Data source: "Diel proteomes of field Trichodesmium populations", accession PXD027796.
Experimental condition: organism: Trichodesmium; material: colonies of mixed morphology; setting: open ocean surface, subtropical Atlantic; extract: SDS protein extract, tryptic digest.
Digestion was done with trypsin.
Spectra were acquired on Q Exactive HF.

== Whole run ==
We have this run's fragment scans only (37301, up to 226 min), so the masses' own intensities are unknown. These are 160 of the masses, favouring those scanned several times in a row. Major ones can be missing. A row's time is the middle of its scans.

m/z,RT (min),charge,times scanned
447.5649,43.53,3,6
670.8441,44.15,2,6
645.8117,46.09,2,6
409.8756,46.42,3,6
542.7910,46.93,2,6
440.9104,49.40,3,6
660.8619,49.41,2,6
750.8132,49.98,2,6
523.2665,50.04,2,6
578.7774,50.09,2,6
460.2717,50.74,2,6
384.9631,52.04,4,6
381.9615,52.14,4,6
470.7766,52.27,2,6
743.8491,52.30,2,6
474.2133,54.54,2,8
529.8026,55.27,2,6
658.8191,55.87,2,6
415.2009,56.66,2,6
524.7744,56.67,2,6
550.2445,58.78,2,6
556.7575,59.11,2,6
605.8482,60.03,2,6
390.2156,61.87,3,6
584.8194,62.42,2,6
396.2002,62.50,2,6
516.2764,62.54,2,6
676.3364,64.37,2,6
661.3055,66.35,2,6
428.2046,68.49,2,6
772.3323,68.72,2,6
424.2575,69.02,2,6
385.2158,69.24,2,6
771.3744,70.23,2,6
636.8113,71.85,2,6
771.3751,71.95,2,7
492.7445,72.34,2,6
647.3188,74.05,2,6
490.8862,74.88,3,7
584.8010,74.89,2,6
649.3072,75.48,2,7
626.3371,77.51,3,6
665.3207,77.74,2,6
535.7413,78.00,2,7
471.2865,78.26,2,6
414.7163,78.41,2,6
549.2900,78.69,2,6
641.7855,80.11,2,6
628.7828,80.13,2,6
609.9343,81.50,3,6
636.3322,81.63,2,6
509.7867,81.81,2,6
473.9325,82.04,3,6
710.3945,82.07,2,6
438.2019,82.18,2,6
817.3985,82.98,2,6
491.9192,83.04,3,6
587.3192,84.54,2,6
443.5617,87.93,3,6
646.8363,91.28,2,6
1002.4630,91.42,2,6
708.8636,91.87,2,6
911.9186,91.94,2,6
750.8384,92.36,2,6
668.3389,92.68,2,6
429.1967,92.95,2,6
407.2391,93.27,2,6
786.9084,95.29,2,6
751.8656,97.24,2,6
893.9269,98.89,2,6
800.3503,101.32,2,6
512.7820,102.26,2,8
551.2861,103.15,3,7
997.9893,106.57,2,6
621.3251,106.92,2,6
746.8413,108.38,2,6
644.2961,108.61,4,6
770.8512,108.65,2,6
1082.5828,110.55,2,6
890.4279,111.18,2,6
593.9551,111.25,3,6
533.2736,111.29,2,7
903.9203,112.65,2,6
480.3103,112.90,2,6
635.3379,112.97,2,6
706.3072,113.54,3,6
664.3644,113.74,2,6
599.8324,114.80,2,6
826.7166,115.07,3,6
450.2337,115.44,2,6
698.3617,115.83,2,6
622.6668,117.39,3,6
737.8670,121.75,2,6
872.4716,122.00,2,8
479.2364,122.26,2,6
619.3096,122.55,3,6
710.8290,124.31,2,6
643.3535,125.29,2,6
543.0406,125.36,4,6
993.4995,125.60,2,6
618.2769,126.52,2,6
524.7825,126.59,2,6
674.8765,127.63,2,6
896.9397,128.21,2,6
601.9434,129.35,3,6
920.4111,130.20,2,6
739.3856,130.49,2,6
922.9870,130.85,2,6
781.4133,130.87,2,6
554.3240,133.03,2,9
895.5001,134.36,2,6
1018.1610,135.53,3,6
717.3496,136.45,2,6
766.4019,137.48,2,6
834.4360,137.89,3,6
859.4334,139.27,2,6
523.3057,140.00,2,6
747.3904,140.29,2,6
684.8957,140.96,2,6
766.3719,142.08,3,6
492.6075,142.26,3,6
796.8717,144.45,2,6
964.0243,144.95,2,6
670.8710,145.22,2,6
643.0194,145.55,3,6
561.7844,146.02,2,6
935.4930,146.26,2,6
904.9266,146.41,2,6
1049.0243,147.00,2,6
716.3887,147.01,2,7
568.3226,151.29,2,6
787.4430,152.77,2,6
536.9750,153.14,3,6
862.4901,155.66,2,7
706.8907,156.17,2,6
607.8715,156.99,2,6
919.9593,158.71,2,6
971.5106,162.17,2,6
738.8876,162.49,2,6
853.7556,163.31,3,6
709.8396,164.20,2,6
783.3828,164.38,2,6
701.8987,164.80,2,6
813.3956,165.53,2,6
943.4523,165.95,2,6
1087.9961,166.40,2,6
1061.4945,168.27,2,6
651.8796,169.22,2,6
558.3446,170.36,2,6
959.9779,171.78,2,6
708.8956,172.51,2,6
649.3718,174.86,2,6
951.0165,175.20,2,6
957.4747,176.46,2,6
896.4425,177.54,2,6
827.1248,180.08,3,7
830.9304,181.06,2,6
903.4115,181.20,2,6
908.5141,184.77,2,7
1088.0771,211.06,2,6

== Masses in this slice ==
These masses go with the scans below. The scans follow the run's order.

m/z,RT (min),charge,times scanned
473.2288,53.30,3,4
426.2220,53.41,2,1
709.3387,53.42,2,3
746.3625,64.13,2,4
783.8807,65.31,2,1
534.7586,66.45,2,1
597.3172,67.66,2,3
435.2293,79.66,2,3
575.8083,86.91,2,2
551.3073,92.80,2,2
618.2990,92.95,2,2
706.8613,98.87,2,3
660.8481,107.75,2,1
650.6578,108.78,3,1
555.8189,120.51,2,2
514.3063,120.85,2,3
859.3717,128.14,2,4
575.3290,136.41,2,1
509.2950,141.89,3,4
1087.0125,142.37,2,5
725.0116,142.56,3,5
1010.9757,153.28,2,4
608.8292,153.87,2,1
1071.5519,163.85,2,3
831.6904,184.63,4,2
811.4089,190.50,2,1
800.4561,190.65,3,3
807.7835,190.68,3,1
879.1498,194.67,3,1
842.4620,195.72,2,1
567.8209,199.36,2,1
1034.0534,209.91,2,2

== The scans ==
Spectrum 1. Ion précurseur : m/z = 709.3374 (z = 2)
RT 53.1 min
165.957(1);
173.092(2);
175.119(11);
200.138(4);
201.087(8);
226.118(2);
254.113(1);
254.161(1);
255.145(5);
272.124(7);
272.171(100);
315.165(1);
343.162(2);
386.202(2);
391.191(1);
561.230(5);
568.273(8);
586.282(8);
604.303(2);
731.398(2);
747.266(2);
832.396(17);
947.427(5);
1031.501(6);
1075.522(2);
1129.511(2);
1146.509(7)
Match: EAAAKDPSNFDPR - very strong
Peak assignments:
  173.092 a2
  175.119 y1
  200.138 int AK
  201.087 b2
  254.113 b3-H2O
  254.161 y2-H2O
  255.145 y2-NH3
  272.124 b3
  272.171 y2
  315.165 a4
  343.162 b4
  386.202 int AAKD
  561.230 int PSNFD
  568.273 b6-H2O
  586.282 b6
  832.396 y7
  947.427 y8
  1075.522 y9
  1129.511 y10-NH3
  1146.509 b11

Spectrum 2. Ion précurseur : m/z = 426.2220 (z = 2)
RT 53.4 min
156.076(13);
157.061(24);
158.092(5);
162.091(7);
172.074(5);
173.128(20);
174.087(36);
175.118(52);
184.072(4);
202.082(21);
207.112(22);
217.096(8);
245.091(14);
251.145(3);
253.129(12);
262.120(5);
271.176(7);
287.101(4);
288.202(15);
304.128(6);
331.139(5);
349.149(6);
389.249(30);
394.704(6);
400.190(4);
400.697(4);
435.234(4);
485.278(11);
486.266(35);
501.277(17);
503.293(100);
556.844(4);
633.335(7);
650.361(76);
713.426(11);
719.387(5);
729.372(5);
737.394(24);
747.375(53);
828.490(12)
Match: no peptide assigned

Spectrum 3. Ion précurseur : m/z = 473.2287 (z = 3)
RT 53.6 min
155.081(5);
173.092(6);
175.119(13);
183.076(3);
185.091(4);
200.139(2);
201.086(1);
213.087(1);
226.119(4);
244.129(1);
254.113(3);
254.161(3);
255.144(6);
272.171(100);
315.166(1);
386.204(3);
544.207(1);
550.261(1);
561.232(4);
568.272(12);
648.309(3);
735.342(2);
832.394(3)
Same neutral mass as scan 1, in a different charge state and at about the same time. Recurring here: scan 1's b2, y1, y2 and y7.
Match: EAAAKDPSNFDPR - very strong
Peak assignments:
  173.092 a2
  175.119 y1
  183.076 b2-H2O
  185.091 int PS
  200.139 int AK
  201.086 b2
  213.087 int DP
  244.129 a3
  254.113 b3-H2O
  254.161 y2-H2O
  255.144 y2-NH3
  272.171 y2
  315.166 int AKD
  386.204 int AAKD
  561.232 int PSNFD
  568.272 b6-H2O
  648.309 y5
  735.342 y6
  832.394 y7

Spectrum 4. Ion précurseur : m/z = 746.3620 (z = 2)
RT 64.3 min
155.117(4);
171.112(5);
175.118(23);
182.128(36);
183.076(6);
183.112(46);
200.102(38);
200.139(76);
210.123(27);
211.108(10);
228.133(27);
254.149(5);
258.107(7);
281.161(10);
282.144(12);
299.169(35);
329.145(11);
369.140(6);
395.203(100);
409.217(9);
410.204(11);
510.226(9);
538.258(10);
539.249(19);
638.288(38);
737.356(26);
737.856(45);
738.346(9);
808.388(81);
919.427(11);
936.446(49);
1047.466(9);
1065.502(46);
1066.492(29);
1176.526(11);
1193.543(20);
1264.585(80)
Match: QVAQEQGLQN(+0.98)GYR - very strong
Peak assignments:
  171.112 int VA
  175.118 y1
  200.102 int AQ
  200.139 a2
  210.123 b2-H2O
  211.108 b2-NH3
  228.133 b2
  258.107 int QE
  281.161 b3-H2O
  282.144 b3-NH3
  299.169 b3
  329.145 int AQE
  395.203 y3
  409.217 b4-H2O
  410.204 b4-NH3
  510.226 y4
  538.258 b5-H2O
  539.249 b5-NH3
  638.288 y5
  737.356 precursor-H2O++
  737.856 precursor-NH3++
  808.388 y7
  919.427 y8-NH3
  936.446 y8
  1047.466 y9-H2O
  1065.502 y9
  1176.526 y10-NH3
  1193.543 y10
  1264.585 y11

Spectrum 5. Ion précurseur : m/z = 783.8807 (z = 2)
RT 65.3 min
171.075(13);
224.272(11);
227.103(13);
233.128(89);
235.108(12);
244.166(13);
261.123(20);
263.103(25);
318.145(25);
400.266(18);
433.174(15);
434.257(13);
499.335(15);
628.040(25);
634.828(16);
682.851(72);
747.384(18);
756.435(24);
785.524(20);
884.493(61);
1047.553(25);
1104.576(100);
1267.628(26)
Match: SDPYGYQQEVRPK - very strong
Peak assignments:
  233.128 int PY-CO
  244.166 y2
  261.123 int PY
  318.145 int PYG
  400.266 y3
  433.174 int DPYG
  499.335 y4
  682.851 y11++
  756.435 y6
  884.493 y7
  1047.553 y8
  1104.576 y9

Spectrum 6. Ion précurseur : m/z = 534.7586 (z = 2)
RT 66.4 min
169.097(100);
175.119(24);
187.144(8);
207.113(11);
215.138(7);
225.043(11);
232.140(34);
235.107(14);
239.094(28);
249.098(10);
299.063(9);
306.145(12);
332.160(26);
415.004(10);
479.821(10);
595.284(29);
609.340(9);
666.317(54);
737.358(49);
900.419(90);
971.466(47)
Match: PAYAAYAEGR - very strong
Peak assignments:
  169.097 b2
  175.119 y1
  207.113 int AY-CO
  232.140 y2
  235.107 int AY
  306.145 int AYA
  332.160 b3
  595.284 y5
  666.317 y6
  737.358 y7
  900.419 y8
  971.466 y9

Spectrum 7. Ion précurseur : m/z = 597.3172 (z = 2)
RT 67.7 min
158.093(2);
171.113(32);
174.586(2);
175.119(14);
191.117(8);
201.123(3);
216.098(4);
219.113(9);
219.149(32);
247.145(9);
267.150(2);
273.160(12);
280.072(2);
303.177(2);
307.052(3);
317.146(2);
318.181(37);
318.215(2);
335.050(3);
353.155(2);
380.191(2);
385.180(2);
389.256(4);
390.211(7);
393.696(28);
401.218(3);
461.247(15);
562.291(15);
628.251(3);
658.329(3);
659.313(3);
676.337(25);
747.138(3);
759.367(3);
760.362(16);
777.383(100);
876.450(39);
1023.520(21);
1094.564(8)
Match: VAFVTNTASQR - very strong
Peak assignments:
  158.093 y1-NH3
  171.113 b2
  175.119 y1
  191.117 int AF-CO
  201.123 int VT
  216.098 int TN
  219.113 int AF
  219.149 int FV-CO
  247.145 int FV
  303.177 y2
  317.146 int TNT
  318.181 b3
  380.191 y7-H2O++
  390.211 y3
  461.247 y4
  562.291 y5
  658.329 y6-H2O
  659.313 y6-NH3
  676.337 y6
  759.367 y7-H2O
  760.362 y7-NH3
  777.383 y7
  876.450 y8
  1023.520 y9
  1094.564 y10

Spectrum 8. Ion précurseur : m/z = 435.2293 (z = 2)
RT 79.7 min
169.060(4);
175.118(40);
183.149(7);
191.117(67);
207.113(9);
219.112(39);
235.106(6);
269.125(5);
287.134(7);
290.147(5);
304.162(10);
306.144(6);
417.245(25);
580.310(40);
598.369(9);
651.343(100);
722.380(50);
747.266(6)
Match: FAAYLER - strong
Peak assignments:
  175.118 y1
  191.117 a2
  207.113 int AY-CO
  219.112 b2
  235.106 int AY
  287.134 y2-NH3
  290.147 b3
  304.162 y2
  306.144 int AAY
  417.245 y3
  580.310 y4
  651.343 y5
  722.380 y6

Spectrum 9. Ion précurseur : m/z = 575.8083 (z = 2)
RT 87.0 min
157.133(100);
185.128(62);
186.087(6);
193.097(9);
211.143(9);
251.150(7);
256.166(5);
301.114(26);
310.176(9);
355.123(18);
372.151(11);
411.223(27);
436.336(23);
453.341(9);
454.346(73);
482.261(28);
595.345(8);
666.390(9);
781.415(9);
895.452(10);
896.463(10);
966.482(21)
Match: ALANDAIATYK - very strong
Peak assignments:
  157.133 a2
  185.128 b2
  186.087 int AN
  256.166 b3
  301.114 int AND
  310.176 y2
  372.151 int ANDA
  411.223 y3
  482.261 y4
  595.345 y5
  781.415 y7
  895.452 y8
  966.482 y9

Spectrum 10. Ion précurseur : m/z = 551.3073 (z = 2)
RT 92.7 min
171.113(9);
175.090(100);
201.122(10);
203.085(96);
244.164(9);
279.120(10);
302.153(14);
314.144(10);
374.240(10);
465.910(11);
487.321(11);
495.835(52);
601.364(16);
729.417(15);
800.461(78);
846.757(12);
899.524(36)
Match: MAVAQNLNIK - very strong
Peak assignments:
  171.113 int AV
  175.090 a2
  203.085 b2
  302.153 b3
  314.144 int AQN
  374.240 y3
  487.321 y4
  601.364 y5
  729.417 y6
  800.461 y7
  899.524 y8

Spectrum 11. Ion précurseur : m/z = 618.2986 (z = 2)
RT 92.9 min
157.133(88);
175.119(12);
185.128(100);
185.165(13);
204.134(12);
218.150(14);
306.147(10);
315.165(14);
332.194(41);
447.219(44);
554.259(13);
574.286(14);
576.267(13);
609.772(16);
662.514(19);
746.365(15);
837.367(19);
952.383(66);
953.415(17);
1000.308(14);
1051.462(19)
Match: ALVDNFEDQGK - very strong
Peak assignments:
  157.133 a2
  185.128 b2
  204.134 y2
  315.165 y3-NH3
  332.194 y3
  447.219 y4
  576.267 y5
  837.367 y7
  952.383 y8
  1051.462 y9

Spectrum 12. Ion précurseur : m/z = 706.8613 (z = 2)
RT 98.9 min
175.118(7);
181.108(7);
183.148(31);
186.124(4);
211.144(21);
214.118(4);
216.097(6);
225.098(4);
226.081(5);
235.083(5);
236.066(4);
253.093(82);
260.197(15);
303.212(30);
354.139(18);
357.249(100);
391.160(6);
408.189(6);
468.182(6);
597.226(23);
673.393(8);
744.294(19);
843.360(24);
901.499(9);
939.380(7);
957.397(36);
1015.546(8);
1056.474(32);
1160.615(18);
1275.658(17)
Match: HDSQEFVNVPIK - very strong
Peak assignments:
  183.148 int PI-CO
  186.124 int VN-CO
  211.144 int PI
  214.118 int VN
  216.097 int SQ
  225.098 a2
  235.083 b2-H2O
  253.093 b2
  260.197 y2
  357.249 y3
  468.182 b4
  597.226 b5
  744.294 b6
  843.360 b7
  957.397 b8
  1056.474 b9
  1275.658 y11

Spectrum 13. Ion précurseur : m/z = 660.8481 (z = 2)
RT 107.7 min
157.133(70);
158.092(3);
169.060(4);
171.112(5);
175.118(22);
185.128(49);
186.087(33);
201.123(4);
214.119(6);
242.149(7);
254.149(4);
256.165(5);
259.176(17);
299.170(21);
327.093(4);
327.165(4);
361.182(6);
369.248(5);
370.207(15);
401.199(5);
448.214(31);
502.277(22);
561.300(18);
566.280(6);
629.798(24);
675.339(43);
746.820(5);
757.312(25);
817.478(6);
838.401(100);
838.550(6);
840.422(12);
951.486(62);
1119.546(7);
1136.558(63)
Match: AIGQIYNISGER - very strong
Peak assignments:
  157.133 a2
  158.092 y1-NH3
  171.112 int IG
  175.118 y1
  185.128 b2
  186.087 int GQ
  201.123 int IS
  242.149 b3
  299.170 int IGQ
  361.182 y3
  370.207 b4
  448.214 y4
  561.300 y5
  675.339 y6
  838.401 y7
  951.486 y8
  1119.546 y10-NH3
  1136.558 y10

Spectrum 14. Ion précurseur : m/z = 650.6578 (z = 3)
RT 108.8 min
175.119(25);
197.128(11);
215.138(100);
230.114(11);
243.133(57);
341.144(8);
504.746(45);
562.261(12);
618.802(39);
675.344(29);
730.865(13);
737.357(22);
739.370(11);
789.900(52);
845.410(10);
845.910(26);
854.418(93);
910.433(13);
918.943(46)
Match: LEETQLLDRDC(+57.02)TTLSR - very strong
Peak assignments:
  175.119 y1
  215.138 a2
  230.114 int TQ
  243.133 b2
  504.746 y8++
  562.261 y9++
  618.802 y10++
  675.344 y11++
  730.865 y12-NH3++
  737.357 y6
  739.370 y12++
  789.900 y13++
  845.410 y14-H2O++
  845.910 y14-NH3++
  854.418 y14++
  910.433 y15-NH3++
  918.943 y15++

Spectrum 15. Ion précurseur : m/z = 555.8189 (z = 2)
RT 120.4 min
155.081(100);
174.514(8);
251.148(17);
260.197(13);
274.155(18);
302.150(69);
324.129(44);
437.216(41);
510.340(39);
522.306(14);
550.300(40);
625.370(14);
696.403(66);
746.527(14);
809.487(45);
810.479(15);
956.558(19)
Match: GPFIADHLLK - very strong
Peak assignments:
  155.081 b2
  251.148 int HL
  260.197 y2
  274.155 a3
  302.150 b3
  324.129 int ADH
  437.216 int IADH
  510.340 y4
  625.370 y5
  696.403 y6
  809.487 y7
  956.558 y8

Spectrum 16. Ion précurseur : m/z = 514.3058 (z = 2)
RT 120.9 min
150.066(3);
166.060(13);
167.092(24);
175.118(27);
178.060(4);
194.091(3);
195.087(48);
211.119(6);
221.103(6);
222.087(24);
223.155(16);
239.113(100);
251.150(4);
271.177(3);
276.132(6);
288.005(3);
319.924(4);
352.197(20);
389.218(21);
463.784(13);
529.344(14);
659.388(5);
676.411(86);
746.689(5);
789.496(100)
Match: THIFQLLR - very strong
Peak assignments:
  175.118 y1
  211.119 a2
  221.103 b2-H2O
  223.155 int HI-CO
  239.113 b2
  251.150 int HI
  271.177 y2-NH3
  276.132 int FQ
  352.197 b3
  389.218 int IFQ
  463.784 y7++
  529.344 y4
  659.388 y5-NH3
  676.411 y5
  789.496 y6

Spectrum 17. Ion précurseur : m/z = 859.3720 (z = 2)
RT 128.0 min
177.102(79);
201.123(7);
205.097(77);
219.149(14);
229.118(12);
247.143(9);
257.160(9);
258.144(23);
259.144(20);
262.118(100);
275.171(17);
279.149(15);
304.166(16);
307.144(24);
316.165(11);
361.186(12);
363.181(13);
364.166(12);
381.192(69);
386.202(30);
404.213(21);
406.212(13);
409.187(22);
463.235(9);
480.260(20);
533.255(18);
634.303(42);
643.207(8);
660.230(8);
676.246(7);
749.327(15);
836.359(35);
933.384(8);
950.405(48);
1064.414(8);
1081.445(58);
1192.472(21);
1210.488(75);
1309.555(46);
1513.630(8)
Match: GFGFVEMSSENEEQK - very strong
Peak assignments:
  177.102 a2
  201.123 int VE-CO
  205.097 b2
  219.149 int FV-CO
  229.118 int VE
  247.143 int FV
  257.160 y2-H2O
  258.144 y2-NH3
  262.118 b3
  275.171 y2
  304.166 int GFV
  381.192 a4
  386.202 y3-H2O
  404.213 y3
  409.187 b4
  533.255 y4
  933.384 y8-NH3
  950.405 y8
  1064.414 y9-NH3
  1081.445 y9
  1192.472 y10-H2O
  1210.488 y10
  1309.555 y11

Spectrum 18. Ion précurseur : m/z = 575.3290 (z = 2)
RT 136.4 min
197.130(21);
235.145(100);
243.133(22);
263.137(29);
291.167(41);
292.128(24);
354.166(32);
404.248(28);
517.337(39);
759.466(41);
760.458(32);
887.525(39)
Match: VYQLELLGSK - very strong
Peak assignments:
  235.145 a2
  243.133 int LE
  263.137 b2
  291.167 y3
  292.128 int YQ
  404.248 y4
  517.337 y5
  759.466 y7
  887.525 y8

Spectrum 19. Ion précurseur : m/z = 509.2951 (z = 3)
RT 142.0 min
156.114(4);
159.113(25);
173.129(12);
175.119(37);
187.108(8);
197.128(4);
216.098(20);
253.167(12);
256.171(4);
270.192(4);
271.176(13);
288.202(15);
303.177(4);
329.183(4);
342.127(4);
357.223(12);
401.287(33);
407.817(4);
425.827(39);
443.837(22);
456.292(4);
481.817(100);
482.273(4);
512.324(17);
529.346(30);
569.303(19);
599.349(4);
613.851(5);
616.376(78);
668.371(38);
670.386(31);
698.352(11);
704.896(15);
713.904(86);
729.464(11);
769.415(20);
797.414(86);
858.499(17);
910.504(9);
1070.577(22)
Match: VSIRPDEISQIIR - very strong
Peak assignments:
  159.113 a2
  175.119 y1
  187.108 b2
  216.098 int SQ
  270.192 y2-H2O
  271.176 y2-NH3
  288.202 y2
  329.183 int ISQ
  342.127 int PDE
  357.223 int SIR
  401.287 y3
  456.292 b4
  482.273 int IRPD
  512.324 y4-NH3
  529.346 y4
  599.349 y5-NH3
  613.851 y10++
  616.376 y5
  668.371 b6
  670.386 y11++
  704.896 y12-H2O++
  713.904 y12++
  729.464 y6
  769.415 a7
  797.414 b7
  858.499 y7
  910.504 b8
  1070.577 y9

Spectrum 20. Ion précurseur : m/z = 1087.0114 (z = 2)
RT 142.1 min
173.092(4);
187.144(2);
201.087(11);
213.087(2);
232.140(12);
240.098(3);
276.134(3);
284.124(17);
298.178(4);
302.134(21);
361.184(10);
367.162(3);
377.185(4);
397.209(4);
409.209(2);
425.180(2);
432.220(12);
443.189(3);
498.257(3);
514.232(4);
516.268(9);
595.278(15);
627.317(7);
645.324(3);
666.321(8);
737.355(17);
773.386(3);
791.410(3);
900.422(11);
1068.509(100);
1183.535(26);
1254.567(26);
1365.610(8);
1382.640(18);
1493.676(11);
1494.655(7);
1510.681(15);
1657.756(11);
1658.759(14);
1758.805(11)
Compared with scan 6, this peptide measures about 1104.51 Da heavier. Shared peaks include that scan's y2, y5, y6, y7 and y8.
Match: AETLTFQQADPAYAAYAEGR - very strong
Peak assignments:
  173.092 a2
  201.087 b2
  213.087 int DP
  232.140 y2
  276.134 int FQ
  284.124 b3-H2O
  302.134 b3
  361.184 y3
  397.209 b4-H2O
  432.220 y4
  443.189 int QQAD
  498.257 b5-H2O
  516.268 b5
  595.278 y5
  645.324 b6-H2O
  666.321 y6
  737.355 y7
  773.386 b7-H2O
  900.422 y8
  1068.509 y10
  1183.535 y11
  1254.567 y12
  1365.610 y13-NH3
  1382.640 y13
  1493.676 y14-NH3
  1510.681 y14
  1657.756 y15
  1658.759 y15 13C
  1758.805 y16

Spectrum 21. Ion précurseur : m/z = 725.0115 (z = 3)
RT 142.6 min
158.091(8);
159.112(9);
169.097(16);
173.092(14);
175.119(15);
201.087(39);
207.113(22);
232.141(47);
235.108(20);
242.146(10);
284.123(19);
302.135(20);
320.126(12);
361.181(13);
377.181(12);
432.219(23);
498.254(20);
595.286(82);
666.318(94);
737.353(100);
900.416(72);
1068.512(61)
The same neutral mass as scan 20, at another charge and at about the same time. Recurring here: scan 20's y2, y3, y4, y5, y6, y7, y8 and y10.
Match: AETLTFQQADPAYAAYAEGR - very strong
Peak assignments:
  158.091 y1-NH3
  169.097 int PA
  173.092 a2
  175.119 y1
  201.087 b2
  207.113 int AY-CO
  232.141 y2
  235.108 int AY
  284.123 b3-H2O
  302.135 b3
  361.181 y3
  377.181 int TFQ
  432.219 y4
  498.254 b5-H2O
  595.286 y5
  666.318 y6
  737.353 y7
  900.416 y8
  1068.512 y10

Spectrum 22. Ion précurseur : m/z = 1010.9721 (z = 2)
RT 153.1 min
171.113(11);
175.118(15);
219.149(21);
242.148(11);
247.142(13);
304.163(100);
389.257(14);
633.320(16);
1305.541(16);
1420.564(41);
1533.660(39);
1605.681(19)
Match: not identified

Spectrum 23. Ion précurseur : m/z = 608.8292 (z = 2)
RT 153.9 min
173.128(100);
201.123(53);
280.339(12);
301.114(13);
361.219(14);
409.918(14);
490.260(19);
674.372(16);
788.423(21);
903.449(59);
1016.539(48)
Match: SLIDNALESVR - very strong
Peak assignments:
  173.128 a2
  201.123 b2
  301.114 int DNA
  361.219 y3
  490.260 y4
  788.423 y7
  903.449 y8
  1016.539 y9

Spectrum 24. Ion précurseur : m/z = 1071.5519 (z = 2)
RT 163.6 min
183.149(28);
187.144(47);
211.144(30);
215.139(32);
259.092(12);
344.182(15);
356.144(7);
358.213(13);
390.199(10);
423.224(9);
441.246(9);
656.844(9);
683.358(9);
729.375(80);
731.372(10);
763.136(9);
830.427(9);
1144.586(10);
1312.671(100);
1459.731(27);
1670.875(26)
Match: unidentified

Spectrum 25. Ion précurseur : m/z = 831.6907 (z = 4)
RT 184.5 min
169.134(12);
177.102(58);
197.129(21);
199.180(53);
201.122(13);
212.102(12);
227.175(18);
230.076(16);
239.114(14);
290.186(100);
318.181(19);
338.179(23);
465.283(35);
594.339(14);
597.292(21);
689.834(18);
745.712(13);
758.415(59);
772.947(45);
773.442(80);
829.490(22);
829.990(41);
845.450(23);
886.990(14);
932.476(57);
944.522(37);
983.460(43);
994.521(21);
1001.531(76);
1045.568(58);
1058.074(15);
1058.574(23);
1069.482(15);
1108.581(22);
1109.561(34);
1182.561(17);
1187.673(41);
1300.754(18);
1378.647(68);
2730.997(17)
Match: none found

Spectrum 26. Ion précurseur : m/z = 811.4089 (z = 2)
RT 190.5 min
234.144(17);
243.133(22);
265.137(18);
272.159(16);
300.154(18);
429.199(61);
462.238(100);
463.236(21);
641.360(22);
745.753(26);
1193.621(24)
Match: N(+0.98)ALEVIYQDLPMSK - moderate
Peak assignments:
  234.144 y2
  243.133 int LE
  272.159 a3
  300.154 b3
  429.199 b4
  462.238 y4
  641.360 b6
  1193.621 y10

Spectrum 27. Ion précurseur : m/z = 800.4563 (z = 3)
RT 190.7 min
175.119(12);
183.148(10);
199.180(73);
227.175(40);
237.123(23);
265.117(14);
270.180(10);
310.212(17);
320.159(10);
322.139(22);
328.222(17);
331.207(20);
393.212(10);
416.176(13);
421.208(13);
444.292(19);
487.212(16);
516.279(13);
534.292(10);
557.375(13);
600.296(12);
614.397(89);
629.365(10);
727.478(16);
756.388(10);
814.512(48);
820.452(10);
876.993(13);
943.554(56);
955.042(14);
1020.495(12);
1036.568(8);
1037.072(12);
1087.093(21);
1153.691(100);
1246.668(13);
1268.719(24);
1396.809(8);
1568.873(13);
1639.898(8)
Match: LITYGVLAGDKDPIESIGLIGVR - very strong
Peak assignments:
  175.119 y1
  199.180 a2
  227.175 b2
  237.123 int TY-CO
  265.117 int TY
  270.180 int GVL
  310.212 b3-H2O
  320.159 int YGV
  322.139 int TYG
  328.222 b3
  331.207 y3
  416.176 int GDKD
  421.208 int TYGV
  444.292 y4
  557.375 y5
  614.397 y6
  629.365 b6-H2O
  727.478 y7
  814.512 y8
  820.452 y16++
  876.993 y17++
  943.554 y9
  955.042 y19++
  1036.568 y20++
  1037.072 y20++ 13C
  1087.093 y21++
  1153.691 y11
  1246.668 b12
  1268.719 y12
  1396.809 y13
  1568.873 y15
  1639.898 y16

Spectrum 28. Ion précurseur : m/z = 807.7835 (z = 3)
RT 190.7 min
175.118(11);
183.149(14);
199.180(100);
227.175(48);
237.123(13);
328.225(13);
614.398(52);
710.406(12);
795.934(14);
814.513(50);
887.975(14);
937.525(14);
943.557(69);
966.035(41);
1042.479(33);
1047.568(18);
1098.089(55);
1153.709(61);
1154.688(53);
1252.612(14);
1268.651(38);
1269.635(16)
Relative to scan 27, the neutral mass is about 21.98 Da heavier. Shared peaks include scan 27's b2, b3, y1, y6, y8, y9 and y11. Moved by the same mass, divided by the ion's charge: that scan's b12 to 1268.651, y17++ to 887.975, y19++ to 966.035, y20++ to 1047.568, y21++ to 1098.089.
Match: LITYGVLAGDKDPIESIGLIGVR + a sodium ion in place of a proton (+21.982 Da) (site open) - strong
Peak assignments:
  175.118 y1
  199.180 a2
  227.175 b2
  328.225 b3
  614.398 y6
  795.934 y15++
  814.513 y8
  887.975 y17++
  937.525 y18++
  943.557 y9
  966.035 y19++
  1047.568 y20++
  1098.089 y21++
  1153.709 y11
  1268.651 b12

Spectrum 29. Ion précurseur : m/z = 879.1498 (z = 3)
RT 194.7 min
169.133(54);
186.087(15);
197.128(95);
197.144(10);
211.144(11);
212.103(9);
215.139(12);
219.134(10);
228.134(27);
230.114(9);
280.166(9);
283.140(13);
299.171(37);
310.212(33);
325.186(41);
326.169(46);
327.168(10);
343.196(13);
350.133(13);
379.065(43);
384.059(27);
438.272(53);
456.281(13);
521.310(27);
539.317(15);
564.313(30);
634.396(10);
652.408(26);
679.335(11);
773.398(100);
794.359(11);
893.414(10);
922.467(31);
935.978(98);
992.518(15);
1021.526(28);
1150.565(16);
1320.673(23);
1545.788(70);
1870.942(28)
Match: PVIQTLLPLDPQGLEVKDDEIFR - very strong
Peak assignments:
  169.133 a2
  186.087 int QG
  197.128 b2
  211.144 int LP
  212.103 int QT-H2O
  215.139 int TL
  230.114 int QT
  283.140 int PQG
  299.171 int QGL
  310.212 b3
  325.186 int IQT-H2O
  326.169 int PLD
  343.196 int IQT
  438.272 b4
  456.281 int IQTL
  521.310 b5-H2O
  539.317 b5
  564.313 y4
  634.396 b6-H2O
  652.408 b6
  679.335 y5
  773.398 y13++
  794.359 y6
  922.467 y7
  935.978 y16++
  992.518 y17++
  1021.526 y8
  1150.565 y9
  1320.673 y11
  1545.788 y13
  1870.942 y16

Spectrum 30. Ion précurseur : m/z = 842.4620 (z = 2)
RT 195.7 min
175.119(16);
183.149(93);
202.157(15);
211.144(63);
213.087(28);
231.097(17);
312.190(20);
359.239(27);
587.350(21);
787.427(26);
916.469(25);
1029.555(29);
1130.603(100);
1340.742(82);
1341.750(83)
Match: ETIPITLEEAIDLAR - very strong
Peak assignments:
  175.119 y1
  183.149 int IP-CO
  211.144 int IP
  213.087 b2-H2O
  231.097 b2
  312.190 int TIP
  359.239 y3
  587.350 y5
  787.427 y7
  916.469 y8
  1029.555 y9
  1130.603 y10
  1340.742 y12
  1341.750 y12 13C

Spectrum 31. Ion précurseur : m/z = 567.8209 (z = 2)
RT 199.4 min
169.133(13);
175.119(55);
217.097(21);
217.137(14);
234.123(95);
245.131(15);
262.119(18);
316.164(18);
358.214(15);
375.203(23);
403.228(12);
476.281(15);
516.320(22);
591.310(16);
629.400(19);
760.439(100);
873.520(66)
Match: no reliable match

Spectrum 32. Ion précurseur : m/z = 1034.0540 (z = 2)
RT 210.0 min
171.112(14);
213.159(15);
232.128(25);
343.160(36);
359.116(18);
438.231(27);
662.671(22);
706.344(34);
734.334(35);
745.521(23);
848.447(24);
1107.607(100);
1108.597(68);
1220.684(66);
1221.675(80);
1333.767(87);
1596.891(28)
Match: LGGDEYVLLAEKDILAIVN + a sodium ion in place of a proton (+21.982 Da) (site open) - weak
Peak assignments:
  171.112 b2
  213.159 int VL
  232.128 y2
  343.160 b4
  734.334 b7
  1107.607 y10
  1220.684 y11
  1333.767 y12

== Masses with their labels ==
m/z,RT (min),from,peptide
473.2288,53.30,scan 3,EAAAKDPSNFDPR
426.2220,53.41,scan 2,unassigned
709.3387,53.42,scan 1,EAAAKDPSNFDPR
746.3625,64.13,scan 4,QVAQEQGLQN(+0.98)GYR
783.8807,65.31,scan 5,SDPYGYQQEVRPK
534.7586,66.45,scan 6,PAYAAYAEGR
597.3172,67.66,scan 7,VAFVTNTASQR
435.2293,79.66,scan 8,FAAYLER
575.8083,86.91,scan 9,ALANDAIATYK
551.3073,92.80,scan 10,MAVAQNLNIK
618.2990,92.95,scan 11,ALVDNFEDQGK
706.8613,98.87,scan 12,HDSQEFVNVPIK
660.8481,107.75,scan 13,AIGQIYNISGER
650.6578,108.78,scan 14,LEETQLLDRDC(+57.02)TTLSR
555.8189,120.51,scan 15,GPFIADHLLK
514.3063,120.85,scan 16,THIFQLLR
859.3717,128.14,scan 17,GFGFVEMSSENEEQK
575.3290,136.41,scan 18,VYQLELLGSK
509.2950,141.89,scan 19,VSIRPDEISQIIR
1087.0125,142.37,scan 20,AETLTFQQADPAYAAYAEGR
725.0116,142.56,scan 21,AETLTFQQADPAYAAYAEGR
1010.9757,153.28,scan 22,unassigned
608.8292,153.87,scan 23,SLIDNALESVR
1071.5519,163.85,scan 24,unassigned
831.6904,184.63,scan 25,unassigned
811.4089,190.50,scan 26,N(+0.98)ALEVIYQDLPMSK (uncertain)
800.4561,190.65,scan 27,LITYGVLAGDKDPIESIGLIGVR
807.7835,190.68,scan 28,LITYGVLAGDKDPIESIGLIGVR with a sodium ion in place of a proton (+21.982 Da) (unlocalised)
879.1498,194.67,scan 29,PVIQTLLPLDPQGLEVKDDEIFR
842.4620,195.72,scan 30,ETIPITLEEAIDLAR
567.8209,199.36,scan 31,unassigned
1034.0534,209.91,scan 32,LGGDEYVLLAEKDILAIVN with a sodium ion in place of a proton (+21.982 Da) (unlocalised) (only a guess)